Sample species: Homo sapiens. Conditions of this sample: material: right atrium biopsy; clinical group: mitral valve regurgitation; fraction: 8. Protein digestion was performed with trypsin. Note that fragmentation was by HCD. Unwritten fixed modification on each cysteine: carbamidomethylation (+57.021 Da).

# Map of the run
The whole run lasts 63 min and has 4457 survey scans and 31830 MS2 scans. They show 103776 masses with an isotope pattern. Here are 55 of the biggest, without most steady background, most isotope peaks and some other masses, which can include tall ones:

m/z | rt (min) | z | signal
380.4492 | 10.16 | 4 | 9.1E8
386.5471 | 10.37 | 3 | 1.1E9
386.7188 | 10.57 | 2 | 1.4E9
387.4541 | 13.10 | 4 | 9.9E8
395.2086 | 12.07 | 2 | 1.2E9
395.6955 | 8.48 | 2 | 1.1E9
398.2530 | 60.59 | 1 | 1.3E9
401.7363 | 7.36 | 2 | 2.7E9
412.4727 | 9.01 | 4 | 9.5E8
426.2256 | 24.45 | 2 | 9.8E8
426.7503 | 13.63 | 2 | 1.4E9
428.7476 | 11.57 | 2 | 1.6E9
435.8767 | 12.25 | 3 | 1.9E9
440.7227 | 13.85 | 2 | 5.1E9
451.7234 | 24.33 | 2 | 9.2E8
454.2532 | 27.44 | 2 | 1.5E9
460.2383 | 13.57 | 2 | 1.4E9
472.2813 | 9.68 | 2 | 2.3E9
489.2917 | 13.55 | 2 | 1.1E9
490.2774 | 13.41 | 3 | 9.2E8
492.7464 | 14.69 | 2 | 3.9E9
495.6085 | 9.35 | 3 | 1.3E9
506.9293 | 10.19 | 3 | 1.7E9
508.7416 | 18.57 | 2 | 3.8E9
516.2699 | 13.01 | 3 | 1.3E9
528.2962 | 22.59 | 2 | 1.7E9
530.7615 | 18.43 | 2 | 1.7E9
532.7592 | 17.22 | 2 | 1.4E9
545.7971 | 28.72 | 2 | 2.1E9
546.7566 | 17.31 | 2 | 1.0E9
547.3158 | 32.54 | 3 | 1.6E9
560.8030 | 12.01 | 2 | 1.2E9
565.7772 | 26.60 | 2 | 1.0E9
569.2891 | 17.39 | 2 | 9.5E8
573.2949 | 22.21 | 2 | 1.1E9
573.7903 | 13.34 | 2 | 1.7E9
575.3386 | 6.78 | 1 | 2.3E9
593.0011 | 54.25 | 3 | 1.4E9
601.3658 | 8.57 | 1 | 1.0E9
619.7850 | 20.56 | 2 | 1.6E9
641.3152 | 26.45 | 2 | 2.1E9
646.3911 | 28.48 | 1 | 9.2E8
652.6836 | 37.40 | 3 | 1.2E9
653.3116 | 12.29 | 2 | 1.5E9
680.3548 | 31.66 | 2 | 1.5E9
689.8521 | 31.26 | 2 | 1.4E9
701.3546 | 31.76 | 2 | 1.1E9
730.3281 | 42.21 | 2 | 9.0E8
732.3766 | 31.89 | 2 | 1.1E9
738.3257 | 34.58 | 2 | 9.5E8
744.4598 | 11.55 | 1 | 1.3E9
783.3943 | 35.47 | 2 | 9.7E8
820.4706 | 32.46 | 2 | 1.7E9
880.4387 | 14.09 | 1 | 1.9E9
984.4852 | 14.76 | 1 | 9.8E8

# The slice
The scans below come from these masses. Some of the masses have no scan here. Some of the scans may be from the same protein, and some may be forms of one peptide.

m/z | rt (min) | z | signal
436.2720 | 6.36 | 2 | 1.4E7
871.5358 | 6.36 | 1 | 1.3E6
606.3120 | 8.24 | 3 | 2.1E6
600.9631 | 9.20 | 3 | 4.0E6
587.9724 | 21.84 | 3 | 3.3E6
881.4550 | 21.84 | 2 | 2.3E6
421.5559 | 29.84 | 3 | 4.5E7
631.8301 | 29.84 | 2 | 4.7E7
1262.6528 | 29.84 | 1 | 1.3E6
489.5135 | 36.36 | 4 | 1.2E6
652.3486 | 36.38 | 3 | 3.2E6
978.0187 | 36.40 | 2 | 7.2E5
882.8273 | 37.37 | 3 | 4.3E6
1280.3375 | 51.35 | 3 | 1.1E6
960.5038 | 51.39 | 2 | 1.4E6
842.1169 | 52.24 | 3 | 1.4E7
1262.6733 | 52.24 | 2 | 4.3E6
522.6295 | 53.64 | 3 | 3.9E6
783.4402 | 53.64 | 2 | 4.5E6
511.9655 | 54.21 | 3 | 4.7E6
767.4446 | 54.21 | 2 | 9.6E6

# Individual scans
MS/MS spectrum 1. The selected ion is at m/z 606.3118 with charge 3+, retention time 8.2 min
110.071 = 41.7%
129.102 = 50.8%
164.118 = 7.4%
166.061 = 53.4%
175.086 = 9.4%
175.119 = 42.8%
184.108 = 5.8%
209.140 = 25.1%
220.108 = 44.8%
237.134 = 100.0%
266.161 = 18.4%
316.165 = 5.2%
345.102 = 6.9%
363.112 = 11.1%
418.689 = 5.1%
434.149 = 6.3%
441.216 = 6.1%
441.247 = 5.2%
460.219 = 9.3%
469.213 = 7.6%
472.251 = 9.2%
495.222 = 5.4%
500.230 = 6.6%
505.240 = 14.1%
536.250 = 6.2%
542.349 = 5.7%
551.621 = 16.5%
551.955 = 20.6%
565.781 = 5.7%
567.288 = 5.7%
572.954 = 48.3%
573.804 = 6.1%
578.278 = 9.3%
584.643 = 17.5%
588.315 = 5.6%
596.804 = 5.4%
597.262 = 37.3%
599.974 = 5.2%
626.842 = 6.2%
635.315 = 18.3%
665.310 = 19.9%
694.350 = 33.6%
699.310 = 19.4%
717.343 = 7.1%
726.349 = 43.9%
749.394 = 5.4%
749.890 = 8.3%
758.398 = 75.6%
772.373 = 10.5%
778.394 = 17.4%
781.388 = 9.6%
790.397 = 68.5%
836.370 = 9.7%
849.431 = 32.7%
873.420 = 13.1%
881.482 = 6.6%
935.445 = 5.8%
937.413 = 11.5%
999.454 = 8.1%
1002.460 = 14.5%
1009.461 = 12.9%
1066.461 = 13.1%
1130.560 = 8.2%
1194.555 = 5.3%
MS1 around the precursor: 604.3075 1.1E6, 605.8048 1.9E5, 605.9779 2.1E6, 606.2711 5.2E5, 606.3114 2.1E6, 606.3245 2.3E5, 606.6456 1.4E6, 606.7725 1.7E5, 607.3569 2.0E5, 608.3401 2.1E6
Peak assignments: {"immonium H": 110.071, "y1": 175.119, "a2": 209.140, "b2": 237.134, "y6 2+": 418.689, "y7 2+": 469.213, "y4-CH4SO": 472.251, "y4": 536.250, "y14 3+": 572.954, "p-CH4SO 3+": 584.643, "p-H2O 3+": 599.974, "y5-CH4SO": 635.315, "y12-CH4SO 2+": 694.350, "y5": 699.310, "y12-H2O 2+": 717.343, "y12 2+": 726.349, "y13-CH4SO 2+": 758.398, "y6-CH4SO": 772.373, "y13-H2O 2+": 781.388, "y13 2+": 790.397, "y6": 836.370, "y7-CH4SO": 873.420, "y7": 937.413, "y8-CH4SO": 1002.460, "y8": 1066.461, "y9-CH4SO": 1130.560, "y9": 1194.555}
Best candidate: VHKGSIKETHYM[Oxidation]VDR picked at isotope +1
ID confidence: 99%

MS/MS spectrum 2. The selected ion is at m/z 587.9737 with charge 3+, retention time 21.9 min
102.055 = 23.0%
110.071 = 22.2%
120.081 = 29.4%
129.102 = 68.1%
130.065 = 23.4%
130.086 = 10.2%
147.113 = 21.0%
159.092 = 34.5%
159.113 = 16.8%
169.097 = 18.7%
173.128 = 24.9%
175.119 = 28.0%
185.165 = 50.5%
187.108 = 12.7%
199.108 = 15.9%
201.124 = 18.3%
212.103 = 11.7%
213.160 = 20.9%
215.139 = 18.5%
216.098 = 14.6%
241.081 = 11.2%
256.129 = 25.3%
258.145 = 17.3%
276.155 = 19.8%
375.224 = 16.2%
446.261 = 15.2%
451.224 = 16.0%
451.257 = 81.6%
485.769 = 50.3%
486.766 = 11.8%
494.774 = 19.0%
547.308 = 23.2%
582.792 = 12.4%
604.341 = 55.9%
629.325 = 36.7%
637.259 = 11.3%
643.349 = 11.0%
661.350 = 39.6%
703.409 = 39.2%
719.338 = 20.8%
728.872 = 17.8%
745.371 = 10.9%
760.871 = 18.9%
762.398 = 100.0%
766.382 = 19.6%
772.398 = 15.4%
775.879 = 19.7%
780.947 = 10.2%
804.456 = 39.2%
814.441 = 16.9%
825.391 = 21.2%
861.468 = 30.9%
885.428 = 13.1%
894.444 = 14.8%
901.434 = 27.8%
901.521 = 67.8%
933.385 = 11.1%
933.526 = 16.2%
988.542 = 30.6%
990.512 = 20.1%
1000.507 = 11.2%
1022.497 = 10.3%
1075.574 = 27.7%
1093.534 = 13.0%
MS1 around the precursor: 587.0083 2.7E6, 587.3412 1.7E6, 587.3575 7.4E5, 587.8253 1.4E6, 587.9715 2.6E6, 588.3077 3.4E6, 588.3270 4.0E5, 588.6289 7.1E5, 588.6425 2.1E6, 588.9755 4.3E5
Peak assignments: {"immonium E": 102.055, "b2 2+": 129.102, "y1-NH3": 130.086, "y1": 147.113, "immonium W": 159.092, "y2-H2O": 258.145, "y2": 276.155, "y3": 375.224, "y4": 446.261, "b7 2+": 451.224, "y5": 547.308, "y6": 661.350, "y7-NH3": 745.371, "y7": 762.398, "b6": 772.398, "y8": 861.468, "b7": 901.434, "y9": 990.512, "b8": 1000.507}
Best candidate: KKAEWEEVTNTAVEK
ID confidence: 99%

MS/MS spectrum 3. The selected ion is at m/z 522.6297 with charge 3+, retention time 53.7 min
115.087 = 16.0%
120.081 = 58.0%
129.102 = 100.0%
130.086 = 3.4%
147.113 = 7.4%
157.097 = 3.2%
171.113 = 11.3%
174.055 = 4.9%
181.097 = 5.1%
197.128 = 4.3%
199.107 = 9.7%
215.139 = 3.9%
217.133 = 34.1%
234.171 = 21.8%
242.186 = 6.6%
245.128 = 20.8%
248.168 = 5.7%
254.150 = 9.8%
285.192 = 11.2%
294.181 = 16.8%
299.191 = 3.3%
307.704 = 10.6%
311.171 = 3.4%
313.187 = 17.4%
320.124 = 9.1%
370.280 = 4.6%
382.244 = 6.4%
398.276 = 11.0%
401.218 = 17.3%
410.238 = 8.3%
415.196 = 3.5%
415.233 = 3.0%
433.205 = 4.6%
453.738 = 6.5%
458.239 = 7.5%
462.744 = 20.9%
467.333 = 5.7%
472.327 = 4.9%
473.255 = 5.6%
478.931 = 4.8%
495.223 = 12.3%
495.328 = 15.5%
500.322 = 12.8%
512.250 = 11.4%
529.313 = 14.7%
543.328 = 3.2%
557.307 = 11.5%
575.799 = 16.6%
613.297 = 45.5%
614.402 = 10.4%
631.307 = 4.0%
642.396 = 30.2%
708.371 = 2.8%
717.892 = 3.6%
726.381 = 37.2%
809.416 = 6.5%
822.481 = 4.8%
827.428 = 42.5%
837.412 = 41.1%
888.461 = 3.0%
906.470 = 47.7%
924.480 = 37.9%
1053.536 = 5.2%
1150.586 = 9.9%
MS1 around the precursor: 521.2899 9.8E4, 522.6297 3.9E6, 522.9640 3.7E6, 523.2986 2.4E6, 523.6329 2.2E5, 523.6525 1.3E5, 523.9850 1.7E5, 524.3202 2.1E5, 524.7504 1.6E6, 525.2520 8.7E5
Peak assignments: {"immonium F": 120.081, "y1-H2O": 129.102, "y1-NH3": 130.086, "y1": 147.113, "int. GV": 157.097, "int. PT-CO": 171.113, "int. PT-H2O": 181.097, "int. VP": 197.128, "int. PT": 199.107, "int. TL": 215.139, "int. PF-CO": 217.133, "b2": 242.186, "int. PF": 245.128, "b5 2+": 248.168, "int. GVP": 254.150, "int. KGV": 285.192, "y2": 294.181, "b6-NH3 2+": 313.187, "int. TW[Dioxidation]": 320.124, "a4": 370.280, "int. KGVP": 382.244, "b4": 398.276, "int. GVPF": 401.218, "int. LTW[Dioxidation]-H2O": 415.196, "int. LTW[Dioxidation]": 433.205, "y7-H2O 2+": 453.738, "y7 2+": 462.744, "a5": 467.333, "y3-NH3": 495.223, "b5": 495.328, "y3": 512.250, "y9-H2O 2+": 575.799, "y4": 613.297, "a6": 614.402, "int. PTLTW[Dioxidation]": 631.307, "b6": 642.396, "y5-H2O": 708.371, "y12-H2O 2+": 717.892, "y5": 726.381, "y6-H2O": 809.416, "b8-H2O": 822.481, "y6": 827.428, "y7-H2O": 906.470, "y7": 924.480, "y8-H2O": 1053.536, "y9-H2O": 1150.586}
Best candidate: IKGVPFPTLTW[Dioxidation]FK
ID confidence: 90%

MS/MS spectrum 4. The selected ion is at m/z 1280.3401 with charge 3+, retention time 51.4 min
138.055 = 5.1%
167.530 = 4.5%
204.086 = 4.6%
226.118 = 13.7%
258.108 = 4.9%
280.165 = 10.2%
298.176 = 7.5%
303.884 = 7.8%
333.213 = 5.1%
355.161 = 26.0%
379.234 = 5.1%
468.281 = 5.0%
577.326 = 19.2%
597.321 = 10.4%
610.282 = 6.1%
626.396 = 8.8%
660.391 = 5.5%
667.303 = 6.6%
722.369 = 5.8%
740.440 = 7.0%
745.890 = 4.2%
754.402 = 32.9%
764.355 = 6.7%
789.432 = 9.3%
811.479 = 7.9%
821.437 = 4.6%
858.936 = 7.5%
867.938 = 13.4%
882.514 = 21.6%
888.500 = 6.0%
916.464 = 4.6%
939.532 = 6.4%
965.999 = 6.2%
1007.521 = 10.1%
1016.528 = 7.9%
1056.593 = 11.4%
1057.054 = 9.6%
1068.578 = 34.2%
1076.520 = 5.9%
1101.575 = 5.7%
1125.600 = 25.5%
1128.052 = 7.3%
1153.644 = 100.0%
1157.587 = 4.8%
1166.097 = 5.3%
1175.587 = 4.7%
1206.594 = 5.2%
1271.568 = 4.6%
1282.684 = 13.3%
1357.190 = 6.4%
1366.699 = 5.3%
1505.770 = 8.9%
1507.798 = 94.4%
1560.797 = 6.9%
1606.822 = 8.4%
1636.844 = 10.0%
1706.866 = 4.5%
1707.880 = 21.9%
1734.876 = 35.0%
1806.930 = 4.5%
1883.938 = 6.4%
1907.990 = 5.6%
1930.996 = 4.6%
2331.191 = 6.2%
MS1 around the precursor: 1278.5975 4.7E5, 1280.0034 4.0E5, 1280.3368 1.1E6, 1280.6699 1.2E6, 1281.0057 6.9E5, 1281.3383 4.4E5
Peak assignments: {"int. QP": 226.118, "int. QE": 258.108, "int. PVT-H2O": 280.165, "int. PVT": 298.176, "y3": 333.213, "int. EPQ": 355.161, "int. PVTVA": 468.281, "y11 2+": 577.326, "int. PVTVAE": 597.321, "int. PPGETQ": 610.282, "b6": 626.396, "y6": 660.391, "b7": 740.440, "y14-NH3 2+": 745.890, "y14 2+": 754.402, "y7": 789.432, "b8": 811.479, "b18-H2O 2+": 858.936, "b18 2+": 867.938, "b9": 882.514, "y8": 888.500, "b19 2+": 916.464, "b10": 939.532, "b20 2+": 965.999, "b21-H2O 2+": 1007.521, "b21 2+": 1016.528, "y10": 1056.593, "b22-H2O 2+": 1057.054, "b11": 1068.578, "b23 2+": 1101.575, "b12": 1125.600, "y11": 1153.644, "b24-NH3 2+": 1157.587, "b24 2+": 1166.097, "y12": 1282.684, "y26 2+": 1357.190, "b16": 1505.770, "y14": 1507.798, "b17": 1606.822, "y15": 1636.844, "y16": 1707.880, "b18": 1734.876, "y17": 1806.930, "y18": 1907.990, "b20": 1930.996, "b24": 2331.191}
Best candidate: LRVSAVNAAGEGPPGETQPVTVAEPQEPPAVELDVSVK picked at isotope +1
ID confidence: 99%

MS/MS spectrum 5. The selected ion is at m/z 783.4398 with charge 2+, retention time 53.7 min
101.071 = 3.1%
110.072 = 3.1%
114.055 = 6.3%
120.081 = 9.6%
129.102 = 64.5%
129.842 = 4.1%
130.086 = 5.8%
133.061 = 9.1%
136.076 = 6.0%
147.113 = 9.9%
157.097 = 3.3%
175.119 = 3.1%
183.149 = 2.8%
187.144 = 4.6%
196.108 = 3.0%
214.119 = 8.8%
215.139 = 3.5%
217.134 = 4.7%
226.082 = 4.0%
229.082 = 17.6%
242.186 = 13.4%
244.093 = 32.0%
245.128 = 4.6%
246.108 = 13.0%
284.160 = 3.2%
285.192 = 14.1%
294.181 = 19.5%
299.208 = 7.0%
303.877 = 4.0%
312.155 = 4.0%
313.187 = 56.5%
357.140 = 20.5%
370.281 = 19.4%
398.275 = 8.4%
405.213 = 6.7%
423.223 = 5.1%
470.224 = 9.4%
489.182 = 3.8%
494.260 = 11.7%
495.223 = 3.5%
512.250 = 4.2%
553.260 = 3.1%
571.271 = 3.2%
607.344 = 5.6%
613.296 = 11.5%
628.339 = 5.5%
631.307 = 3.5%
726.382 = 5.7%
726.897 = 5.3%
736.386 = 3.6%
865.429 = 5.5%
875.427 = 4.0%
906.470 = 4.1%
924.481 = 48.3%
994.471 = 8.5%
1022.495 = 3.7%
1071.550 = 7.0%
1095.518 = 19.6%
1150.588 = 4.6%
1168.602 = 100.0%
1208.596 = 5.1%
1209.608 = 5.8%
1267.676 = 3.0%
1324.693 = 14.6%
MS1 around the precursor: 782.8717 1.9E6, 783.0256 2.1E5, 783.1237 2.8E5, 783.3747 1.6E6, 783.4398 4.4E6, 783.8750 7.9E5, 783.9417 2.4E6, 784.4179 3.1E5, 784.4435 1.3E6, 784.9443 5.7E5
The same neutral mass as scan 3, in a different charge state and at about the same time. The peaks in common include that scan's b2, b4, y1, y2, y3, y4, y5 and y7.
Peak assignments: {"immonium F": 120.081, "y1-H2O": 129.102, "y1-NH3": 130.086, "y1": 147.113, "int. GV": 157.097, "int. TL-CO": 187.144, "int. TL": 215.139, "int. PF-CO": 217.134, "b2": 242.186, "int. PF": 245.128, "int. KGV": 285.192, "y2": 294.181, "b3": 299.208, "b6-NH3 2+": 313.187, "a4": 370.281, "b4": 398.275, "y6-H2O 2+": 405.213, "y3-NH3": 495.223, "y3": 512.250, "y4": 613.296, "b11-NH3 2+": 628.339, "int. PTLTW[Dioxidation]": 631.307, "y5": 726.382, "y12 2+": 726.897, "y7-H2O": 906.470, "y7": 924.481, "y8": 1071.550, "y9-H2O": 1150.588, "y9": 1168.602, "y10": 1267.676, "y11": 1324.693}
Best candidate: IKGVPFPTLTW[Dioxidation]FK
ID confidence: 90%

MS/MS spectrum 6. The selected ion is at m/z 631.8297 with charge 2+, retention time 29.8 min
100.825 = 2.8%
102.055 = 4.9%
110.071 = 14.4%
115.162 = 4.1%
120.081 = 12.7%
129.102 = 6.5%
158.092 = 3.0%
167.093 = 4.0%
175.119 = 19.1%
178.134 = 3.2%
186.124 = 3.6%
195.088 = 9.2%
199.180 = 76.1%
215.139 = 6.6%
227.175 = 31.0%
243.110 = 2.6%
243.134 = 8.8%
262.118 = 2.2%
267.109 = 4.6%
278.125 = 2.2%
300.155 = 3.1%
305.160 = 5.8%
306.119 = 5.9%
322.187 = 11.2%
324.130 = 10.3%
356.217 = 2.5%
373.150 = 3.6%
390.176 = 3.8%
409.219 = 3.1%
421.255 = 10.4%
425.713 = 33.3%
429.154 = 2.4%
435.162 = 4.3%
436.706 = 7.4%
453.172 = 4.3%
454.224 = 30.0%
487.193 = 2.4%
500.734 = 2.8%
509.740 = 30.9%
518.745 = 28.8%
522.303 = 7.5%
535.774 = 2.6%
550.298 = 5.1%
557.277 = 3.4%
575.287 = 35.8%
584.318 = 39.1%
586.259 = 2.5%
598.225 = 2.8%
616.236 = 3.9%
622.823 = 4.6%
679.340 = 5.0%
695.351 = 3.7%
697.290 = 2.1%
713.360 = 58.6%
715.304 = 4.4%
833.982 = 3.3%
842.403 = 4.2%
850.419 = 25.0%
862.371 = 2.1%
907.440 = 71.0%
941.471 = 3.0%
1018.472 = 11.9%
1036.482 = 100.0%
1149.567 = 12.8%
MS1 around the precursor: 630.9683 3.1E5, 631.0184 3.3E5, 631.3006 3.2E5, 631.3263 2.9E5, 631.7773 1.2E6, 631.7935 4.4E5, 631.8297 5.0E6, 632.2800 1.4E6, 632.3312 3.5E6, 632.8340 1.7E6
Peak assignments: {"immonium E": 102.055, "immonium H": 110.071, "immonium F": 120.081, "y1-NH3": 158.092, "int. GH-CO": 167.093, "y1": 175.119, "int. GH": 195.088, "a2": 199.180, "int. LE-CO": 215.139, "b2": 227.175, "int. LE": 243.134, "int. HE": 267.109, "int. LEG": 300.155, "y2-NH3": 305.160, "int. EGH-H2O": 306.119, "y2": 322.187, "int. EGH": 324.130, "b3": 356.217, "y3": 421.255, "y6 2+": 425.713, "int. EGHE": 453.172, "y7 2+": 454.224, "int. GHEY": 487.193, "y8-H2O 2+": 509.740, "y8 2+": 518.745, "a5": 522.303, "b5": 550.298, "y9 2+": 575.287, "y4": 584.318, "p-H2O 2+": 622.823, "b6": 679.340, "y5-H2O": 695.351, "y5": 713.360, "b7": 842.403, "y6": 850.419, "y7": 907.440, "b8": 941.471, "y8-H2O": 1018.472, "y8": 1036.482, "y9": 1149.567}
Best candidate: LLEGHEYVFR
ID confidence: 99%

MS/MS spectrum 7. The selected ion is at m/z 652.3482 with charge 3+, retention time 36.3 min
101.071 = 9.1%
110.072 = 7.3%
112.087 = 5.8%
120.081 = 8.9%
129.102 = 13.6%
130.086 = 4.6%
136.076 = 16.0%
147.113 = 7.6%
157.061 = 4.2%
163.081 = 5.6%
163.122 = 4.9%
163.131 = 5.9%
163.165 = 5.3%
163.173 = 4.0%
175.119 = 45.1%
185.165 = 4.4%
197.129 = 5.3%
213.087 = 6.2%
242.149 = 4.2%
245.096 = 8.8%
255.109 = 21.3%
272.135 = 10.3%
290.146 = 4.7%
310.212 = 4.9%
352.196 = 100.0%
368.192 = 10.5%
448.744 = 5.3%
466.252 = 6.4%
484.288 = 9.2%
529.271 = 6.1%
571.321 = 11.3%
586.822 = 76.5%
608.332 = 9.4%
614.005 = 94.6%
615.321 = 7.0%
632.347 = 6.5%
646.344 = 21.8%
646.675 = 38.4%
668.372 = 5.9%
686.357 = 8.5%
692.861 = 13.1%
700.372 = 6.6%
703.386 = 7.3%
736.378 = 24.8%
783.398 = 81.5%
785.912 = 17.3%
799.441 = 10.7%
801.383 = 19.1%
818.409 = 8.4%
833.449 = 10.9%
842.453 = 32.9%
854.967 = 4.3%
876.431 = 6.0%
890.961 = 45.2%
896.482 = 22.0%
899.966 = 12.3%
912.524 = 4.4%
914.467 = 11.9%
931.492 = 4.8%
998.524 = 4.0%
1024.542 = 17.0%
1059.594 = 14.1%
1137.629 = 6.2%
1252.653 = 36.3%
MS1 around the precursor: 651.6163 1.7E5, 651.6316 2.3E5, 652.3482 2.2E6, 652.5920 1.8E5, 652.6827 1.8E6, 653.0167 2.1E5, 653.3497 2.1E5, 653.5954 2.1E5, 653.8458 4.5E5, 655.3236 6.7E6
Peak assignments: {"immonium Q": 101.071, "immonium R-NH3": 112.087, "y1": 175.119, "int. PD": 213.087, "int. LQ": 242.149, "b2-NH3": 255.109, "b2": 272.135, "y2": 290.146, "y6 2+": 352.196, "b3-NH3": 368.192, "b8 2+": 448.744, "y8 2+": 466.252, "b4": 484.288, "b5": 571.321, "y10 2+": 586.822, "y16 3+": 614.005, "y5-NH3": 615.321, "y5": 632.347, "p-H2O 3+": 646.344, "p-NH3 3+": 646.675, "b6": 668.372, "y6-NH3": 686.357, "y12 2+": 692.861, "y6": 703.386, "y13 2+": 736.378, "b7": 783.398, "y14 2+": 785.912, "y7-NH3": 801.383, "y7": 818.409, "b15 2+": 833.449, "y15 2+": 842.453, "b16 2+": 890.961, "b8": 896.482, "y8-NH3": 914.467, "y8": 931.492, "b9": 1024.542, "b10": 1137.629, "b11": 1252.653}
Best candidate: DRLVSPDLQLDASVRDR
ID confidence: 99%

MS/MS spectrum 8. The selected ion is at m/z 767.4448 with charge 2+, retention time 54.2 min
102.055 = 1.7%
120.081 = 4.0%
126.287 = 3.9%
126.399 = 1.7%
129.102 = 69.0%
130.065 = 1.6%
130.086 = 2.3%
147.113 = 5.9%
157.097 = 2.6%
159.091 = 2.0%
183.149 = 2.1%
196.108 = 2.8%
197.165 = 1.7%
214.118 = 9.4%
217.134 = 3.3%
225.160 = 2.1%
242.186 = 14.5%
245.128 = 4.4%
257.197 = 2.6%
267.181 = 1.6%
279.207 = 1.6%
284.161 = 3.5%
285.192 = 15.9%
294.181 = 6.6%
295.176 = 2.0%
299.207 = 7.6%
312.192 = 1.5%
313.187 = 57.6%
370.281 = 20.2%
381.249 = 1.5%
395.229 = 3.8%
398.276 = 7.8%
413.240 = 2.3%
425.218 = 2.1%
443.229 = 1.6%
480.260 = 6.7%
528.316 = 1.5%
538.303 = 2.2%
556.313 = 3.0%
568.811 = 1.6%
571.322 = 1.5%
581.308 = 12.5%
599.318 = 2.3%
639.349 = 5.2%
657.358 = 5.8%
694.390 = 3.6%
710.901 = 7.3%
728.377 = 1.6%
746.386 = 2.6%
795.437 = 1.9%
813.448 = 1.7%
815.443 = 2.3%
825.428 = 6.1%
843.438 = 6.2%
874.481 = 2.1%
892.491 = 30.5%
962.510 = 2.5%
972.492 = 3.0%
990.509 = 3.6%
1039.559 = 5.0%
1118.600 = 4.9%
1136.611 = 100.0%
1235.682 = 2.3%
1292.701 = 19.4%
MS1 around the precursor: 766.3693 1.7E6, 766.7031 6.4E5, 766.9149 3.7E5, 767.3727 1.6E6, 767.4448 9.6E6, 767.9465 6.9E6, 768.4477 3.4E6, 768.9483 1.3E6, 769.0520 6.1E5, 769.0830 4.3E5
Relative to scan 5, the neutral mass is about 31.99 Da lighter. Recurring here: scan 5's b2, b3, b4, y1 and y2. Shifted by that mass: scan 5's y3 to 480.260, y4 to 581.308, y5 to 694.390, y7 to 892.491, y8 to 1039.559.
Peak assignments: {"immonium F": 120.081, "y1-H2O": 129.102, "y1-NH3": 130.086, "y1": 147.113, "int. GV": 157.097, "immonium W": 159.091, "int. PF-CO": 217.134, "b2-NH3": 225.160, "b2": 242.186, "int. PF": 245.128, "int. KGV": 285.192, "y2": 294.181, "b3": 299.207, "int. PTL": 312.192, "b6-NH3 2+": 313.187, "a4": 370.281, "b4-NH3": 381.249, "b4": 398.276, "int. PTLT": 413.240, "int. PFPT": 443.229, "y3": 480.260, "int. PFPTL": 556.313, "y9 2+": 568.811, "y4": 581.308, "int. PTLTW": 599.318, "int. PFPTLT": 657.358, "y5": 694.390, "y12 2+": 710.901, "int. PTLTWF": 746.386, "y6": 795.437, "y7-H2O": 874.481, "y7": 892.491, "y8": 1039.559, "y9-H2O": 1118.600, "y9": 1136.611, "y10": 1235.682, "y11": 1292.701}
Best candidate: IKGVPFPTLTWFK
ID confidence: 99%

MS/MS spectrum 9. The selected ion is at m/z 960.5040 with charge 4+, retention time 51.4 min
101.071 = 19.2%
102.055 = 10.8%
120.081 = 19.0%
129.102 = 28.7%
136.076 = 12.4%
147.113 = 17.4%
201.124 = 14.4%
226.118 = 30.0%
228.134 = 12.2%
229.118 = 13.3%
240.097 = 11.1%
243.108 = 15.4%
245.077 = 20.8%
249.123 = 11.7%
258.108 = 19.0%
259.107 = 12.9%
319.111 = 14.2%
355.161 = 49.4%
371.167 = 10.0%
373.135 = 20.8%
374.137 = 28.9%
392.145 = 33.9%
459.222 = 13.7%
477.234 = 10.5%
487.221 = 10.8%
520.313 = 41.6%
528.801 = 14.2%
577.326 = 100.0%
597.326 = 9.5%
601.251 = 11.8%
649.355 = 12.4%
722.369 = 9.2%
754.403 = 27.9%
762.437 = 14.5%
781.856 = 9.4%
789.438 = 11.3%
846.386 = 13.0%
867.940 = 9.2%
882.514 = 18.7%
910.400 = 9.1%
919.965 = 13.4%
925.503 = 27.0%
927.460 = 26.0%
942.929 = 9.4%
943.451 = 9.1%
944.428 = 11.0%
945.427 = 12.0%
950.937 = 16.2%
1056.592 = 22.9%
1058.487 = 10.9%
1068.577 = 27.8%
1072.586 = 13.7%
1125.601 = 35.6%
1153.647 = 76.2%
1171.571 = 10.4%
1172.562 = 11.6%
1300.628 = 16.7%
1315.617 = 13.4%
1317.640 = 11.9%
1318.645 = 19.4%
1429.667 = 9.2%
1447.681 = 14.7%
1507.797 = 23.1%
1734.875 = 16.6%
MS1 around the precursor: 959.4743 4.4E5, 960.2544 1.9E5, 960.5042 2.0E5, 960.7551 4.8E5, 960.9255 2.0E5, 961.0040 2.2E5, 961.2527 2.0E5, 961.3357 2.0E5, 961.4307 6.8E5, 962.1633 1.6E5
Peak assignments: {"immonium Q": 101.071, "immonium E": 102.055, "y1-H2O": 129.102, "y1": 147.113, "int. AGE-H2O": 240.097, "int. AGE": 258.108, "int. EPQ": 355.161, "y10 2+": 528.801, "y11 2+": 577.326, "int. PVTVAE": 597.326, "y14 2+": 754.403, "y7": 789.438, "b18 2+": 867.940, "b9": 882.514, "y10": 1056.592, "b11": 1068.577, "b12": 1125.601, "y11": 1153.647, "y14": 1507.797, "b18": 1734.875}
Best candidate: LRVSAVNAAGEGPPGETQPVTVAEPQEPPAVELDVSVK picked at isotope +1
ID confidence: 60%

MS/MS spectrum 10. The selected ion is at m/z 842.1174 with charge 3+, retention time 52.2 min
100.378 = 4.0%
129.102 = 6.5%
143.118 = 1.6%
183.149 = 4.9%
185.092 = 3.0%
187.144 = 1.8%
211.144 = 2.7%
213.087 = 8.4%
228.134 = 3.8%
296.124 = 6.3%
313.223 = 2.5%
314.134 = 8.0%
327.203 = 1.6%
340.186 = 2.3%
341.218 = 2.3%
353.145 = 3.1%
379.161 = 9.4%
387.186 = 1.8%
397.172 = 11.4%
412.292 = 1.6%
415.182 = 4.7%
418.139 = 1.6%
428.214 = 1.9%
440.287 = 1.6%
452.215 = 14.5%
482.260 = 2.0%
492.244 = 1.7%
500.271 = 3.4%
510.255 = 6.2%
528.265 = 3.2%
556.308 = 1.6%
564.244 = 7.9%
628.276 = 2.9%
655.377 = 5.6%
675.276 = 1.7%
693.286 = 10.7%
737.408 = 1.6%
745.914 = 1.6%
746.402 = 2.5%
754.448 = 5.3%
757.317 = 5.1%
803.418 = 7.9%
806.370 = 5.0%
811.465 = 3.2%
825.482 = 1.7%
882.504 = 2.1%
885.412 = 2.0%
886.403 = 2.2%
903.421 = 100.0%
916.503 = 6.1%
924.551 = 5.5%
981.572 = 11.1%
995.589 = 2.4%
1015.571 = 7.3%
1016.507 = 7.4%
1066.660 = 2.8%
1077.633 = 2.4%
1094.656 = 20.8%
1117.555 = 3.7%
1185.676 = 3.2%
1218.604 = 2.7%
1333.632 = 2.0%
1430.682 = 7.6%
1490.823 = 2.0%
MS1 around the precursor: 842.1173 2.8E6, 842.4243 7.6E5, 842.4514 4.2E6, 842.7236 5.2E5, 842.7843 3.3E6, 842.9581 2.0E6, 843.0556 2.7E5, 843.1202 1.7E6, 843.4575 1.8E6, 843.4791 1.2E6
Peak assignments: {"y1-H2O": 129.102, "int. PD-CO": 185.092, "b2-NH3": 211.144, "int. PD": 213.087, "int. NI": 228.134, "int. PDT-H2O": 296.124, "int. PDT": 314.134, "int. NIV": 327.203, "int. PIE": 340.186, "int. GLGL": 341.218, "y3-NH3": 387.186, "int. PDTT": 415.182, "int. ECQ": 418.139, "int. AENI": 428.214, "y7 2+": 452.215, "int. PDTTI": 528.265, "y4": 564.244, "int. PIECQ": 628.276, "b6": 655.377, "y5-H2O": 675.276, "y5": 693.286, "b15-H2O 2+": 745.914, "b15-NH3 2+": 746.402, "b7": 754.448, "int. PIECQE": 757.317, "y6": 806.370, "b8": 811.465, "y7-H2O": 885.412, "y7-NH3": 886.403, "y7": 903.421, "b9": 924.551, "b10": 981.572, "y8": 1016.507, "a11": 1066.660, "b11-NH3": 1077.633, "b11": 1094.656, "y9": 1117.555, "y10": 1218.604, "y11": 1333.632, "y12": 1430.682, "b15-H2O": 1490.823}
Best candidate: VKAENIVGLGLPDTTIPIECQEK
ID confidence: 99%

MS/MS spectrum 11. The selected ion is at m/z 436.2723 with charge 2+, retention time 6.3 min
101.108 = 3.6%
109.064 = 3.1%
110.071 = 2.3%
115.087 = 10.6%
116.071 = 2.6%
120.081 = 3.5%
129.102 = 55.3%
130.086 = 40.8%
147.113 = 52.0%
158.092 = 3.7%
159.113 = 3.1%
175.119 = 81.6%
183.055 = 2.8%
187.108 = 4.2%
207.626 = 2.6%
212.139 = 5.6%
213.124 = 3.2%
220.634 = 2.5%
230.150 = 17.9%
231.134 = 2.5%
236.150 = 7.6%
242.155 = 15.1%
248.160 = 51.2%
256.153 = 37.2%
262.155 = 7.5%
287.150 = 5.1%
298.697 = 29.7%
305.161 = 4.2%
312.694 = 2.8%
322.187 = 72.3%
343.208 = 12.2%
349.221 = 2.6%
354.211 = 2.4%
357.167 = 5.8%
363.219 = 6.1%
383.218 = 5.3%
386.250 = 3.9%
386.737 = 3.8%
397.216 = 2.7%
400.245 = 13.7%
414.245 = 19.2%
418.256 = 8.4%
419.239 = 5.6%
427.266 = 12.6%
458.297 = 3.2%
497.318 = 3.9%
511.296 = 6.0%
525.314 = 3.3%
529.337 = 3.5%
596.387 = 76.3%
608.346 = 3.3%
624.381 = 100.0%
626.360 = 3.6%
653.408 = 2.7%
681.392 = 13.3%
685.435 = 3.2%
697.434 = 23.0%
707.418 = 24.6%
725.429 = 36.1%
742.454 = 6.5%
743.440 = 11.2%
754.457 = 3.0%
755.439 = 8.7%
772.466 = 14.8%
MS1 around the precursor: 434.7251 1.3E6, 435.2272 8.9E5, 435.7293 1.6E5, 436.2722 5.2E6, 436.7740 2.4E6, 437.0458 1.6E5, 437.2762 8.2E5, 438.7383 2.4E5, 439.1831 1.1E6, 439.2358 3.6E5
Peak assignments: {"immonium K": 101.108, "y1-H2O": 129.102, "y1-NH3": 130.086, "y1": 147.113, "a2": 159.113, "b2": 187.108, "b4 2+": 207.626, "y2-H2O": 230.150, "y2-NH3": 231.134, "y2": 248.160, "b5 2+": 256.153, "b6 2+": 312.694, "b3": 343.208, "b7-H2O 2+": 354.211, "b7 2+": 363.219, "a4": 386.250, "y7 2+": 386.737, "b4-NH3": 397.216, "b4": 414.245, "p-H2O 2+": 427.266, "y4": 458.297, "b5": 511.296, "y5": 529.337, "a6": 596.387, "b6": 624.381, "y6": 685.435, "a7": 697.434, "b7-H2O": 707.418, "b7": 725.429, "y7-H2O": 754.457, "y7-NH3": 755.439, "y7": 772.466}
Best candidate: VSRAPITK
ID confidence: 99%

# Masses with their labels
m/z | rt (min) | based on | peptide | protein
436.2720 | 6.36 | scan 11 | VSRAPITK | TTN
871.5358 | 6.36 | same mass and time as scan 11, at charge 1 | VSRAPITK | TTN
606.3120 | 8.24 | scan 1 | VHKGSIKETHYM[Oxidation]VDR picked at isotope +1 | TTN
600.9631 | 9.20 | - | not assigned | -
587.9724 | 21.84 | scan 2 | KKAEWEEVTNTAVEK | TTN
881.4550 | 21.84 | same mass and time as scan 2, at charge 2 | KKAEWEEVTNTAVEK | TTN
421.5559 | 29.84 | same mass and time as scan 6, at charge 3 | LLEGHEYVFR | TTN
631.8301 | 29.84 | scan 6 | LLEGHEYVFR | TTN
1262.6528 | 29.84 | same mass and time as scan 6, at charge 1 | LLEGHEYVFR | TTN
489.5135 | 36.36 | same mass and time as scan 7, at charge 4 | DRLVSPDLQLDASVRDR | TTN
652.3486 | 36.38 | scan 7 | DRLVSPDLQLDASVRDR | TTN
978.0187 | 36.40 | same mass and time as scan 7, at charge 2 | DRLVSPDLQLDASVRDR | TTN
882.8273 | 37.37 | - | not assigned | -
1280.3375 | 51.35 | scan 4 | LRVSAVNAAGEGPPGETQPVTVAEPQEPPAVELDVSVK picked at isotope +1 | TTN
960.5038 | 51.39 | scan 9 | LRVSAVNAAGEGPPGETQPVTVAEPQEPPAVELDVSVK picked at isotope +1 (uncertain) | TTN, if the peptide is right
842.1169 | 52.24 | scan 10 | VKAENIVGLGLPDTTIPIECQEK | TTN
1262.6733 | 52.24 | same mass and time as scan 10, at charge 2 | VKAENIVGLGLPDTTIPIECQEK | TTN
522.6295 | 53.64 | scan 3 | IKGVPFPTLTW[Dioxidation]FK | TTN
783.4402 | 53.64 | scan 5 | IKGVPFPTLTW[Dioxidation]FK | TTN
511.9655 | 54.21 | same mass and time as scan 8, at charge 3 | IKGVPFPTLTWFK | TTN
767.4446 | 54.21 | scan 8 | IKGVPFPTLTWFK | TTN

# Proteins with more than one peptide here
- Scans 1, 2, 3, 4, 5, 6, 7, 8, 10 and 11: 8 peptides of Titin (TTN, Q8WZ42). These scans cover residues 16001-16038, 16469-16483, 16575-16582, 17067-17079, 17208-17217, 17444-17460, 18409-18431 and 19077-19091 of its 34350 residues. Scan 9 may belong here too.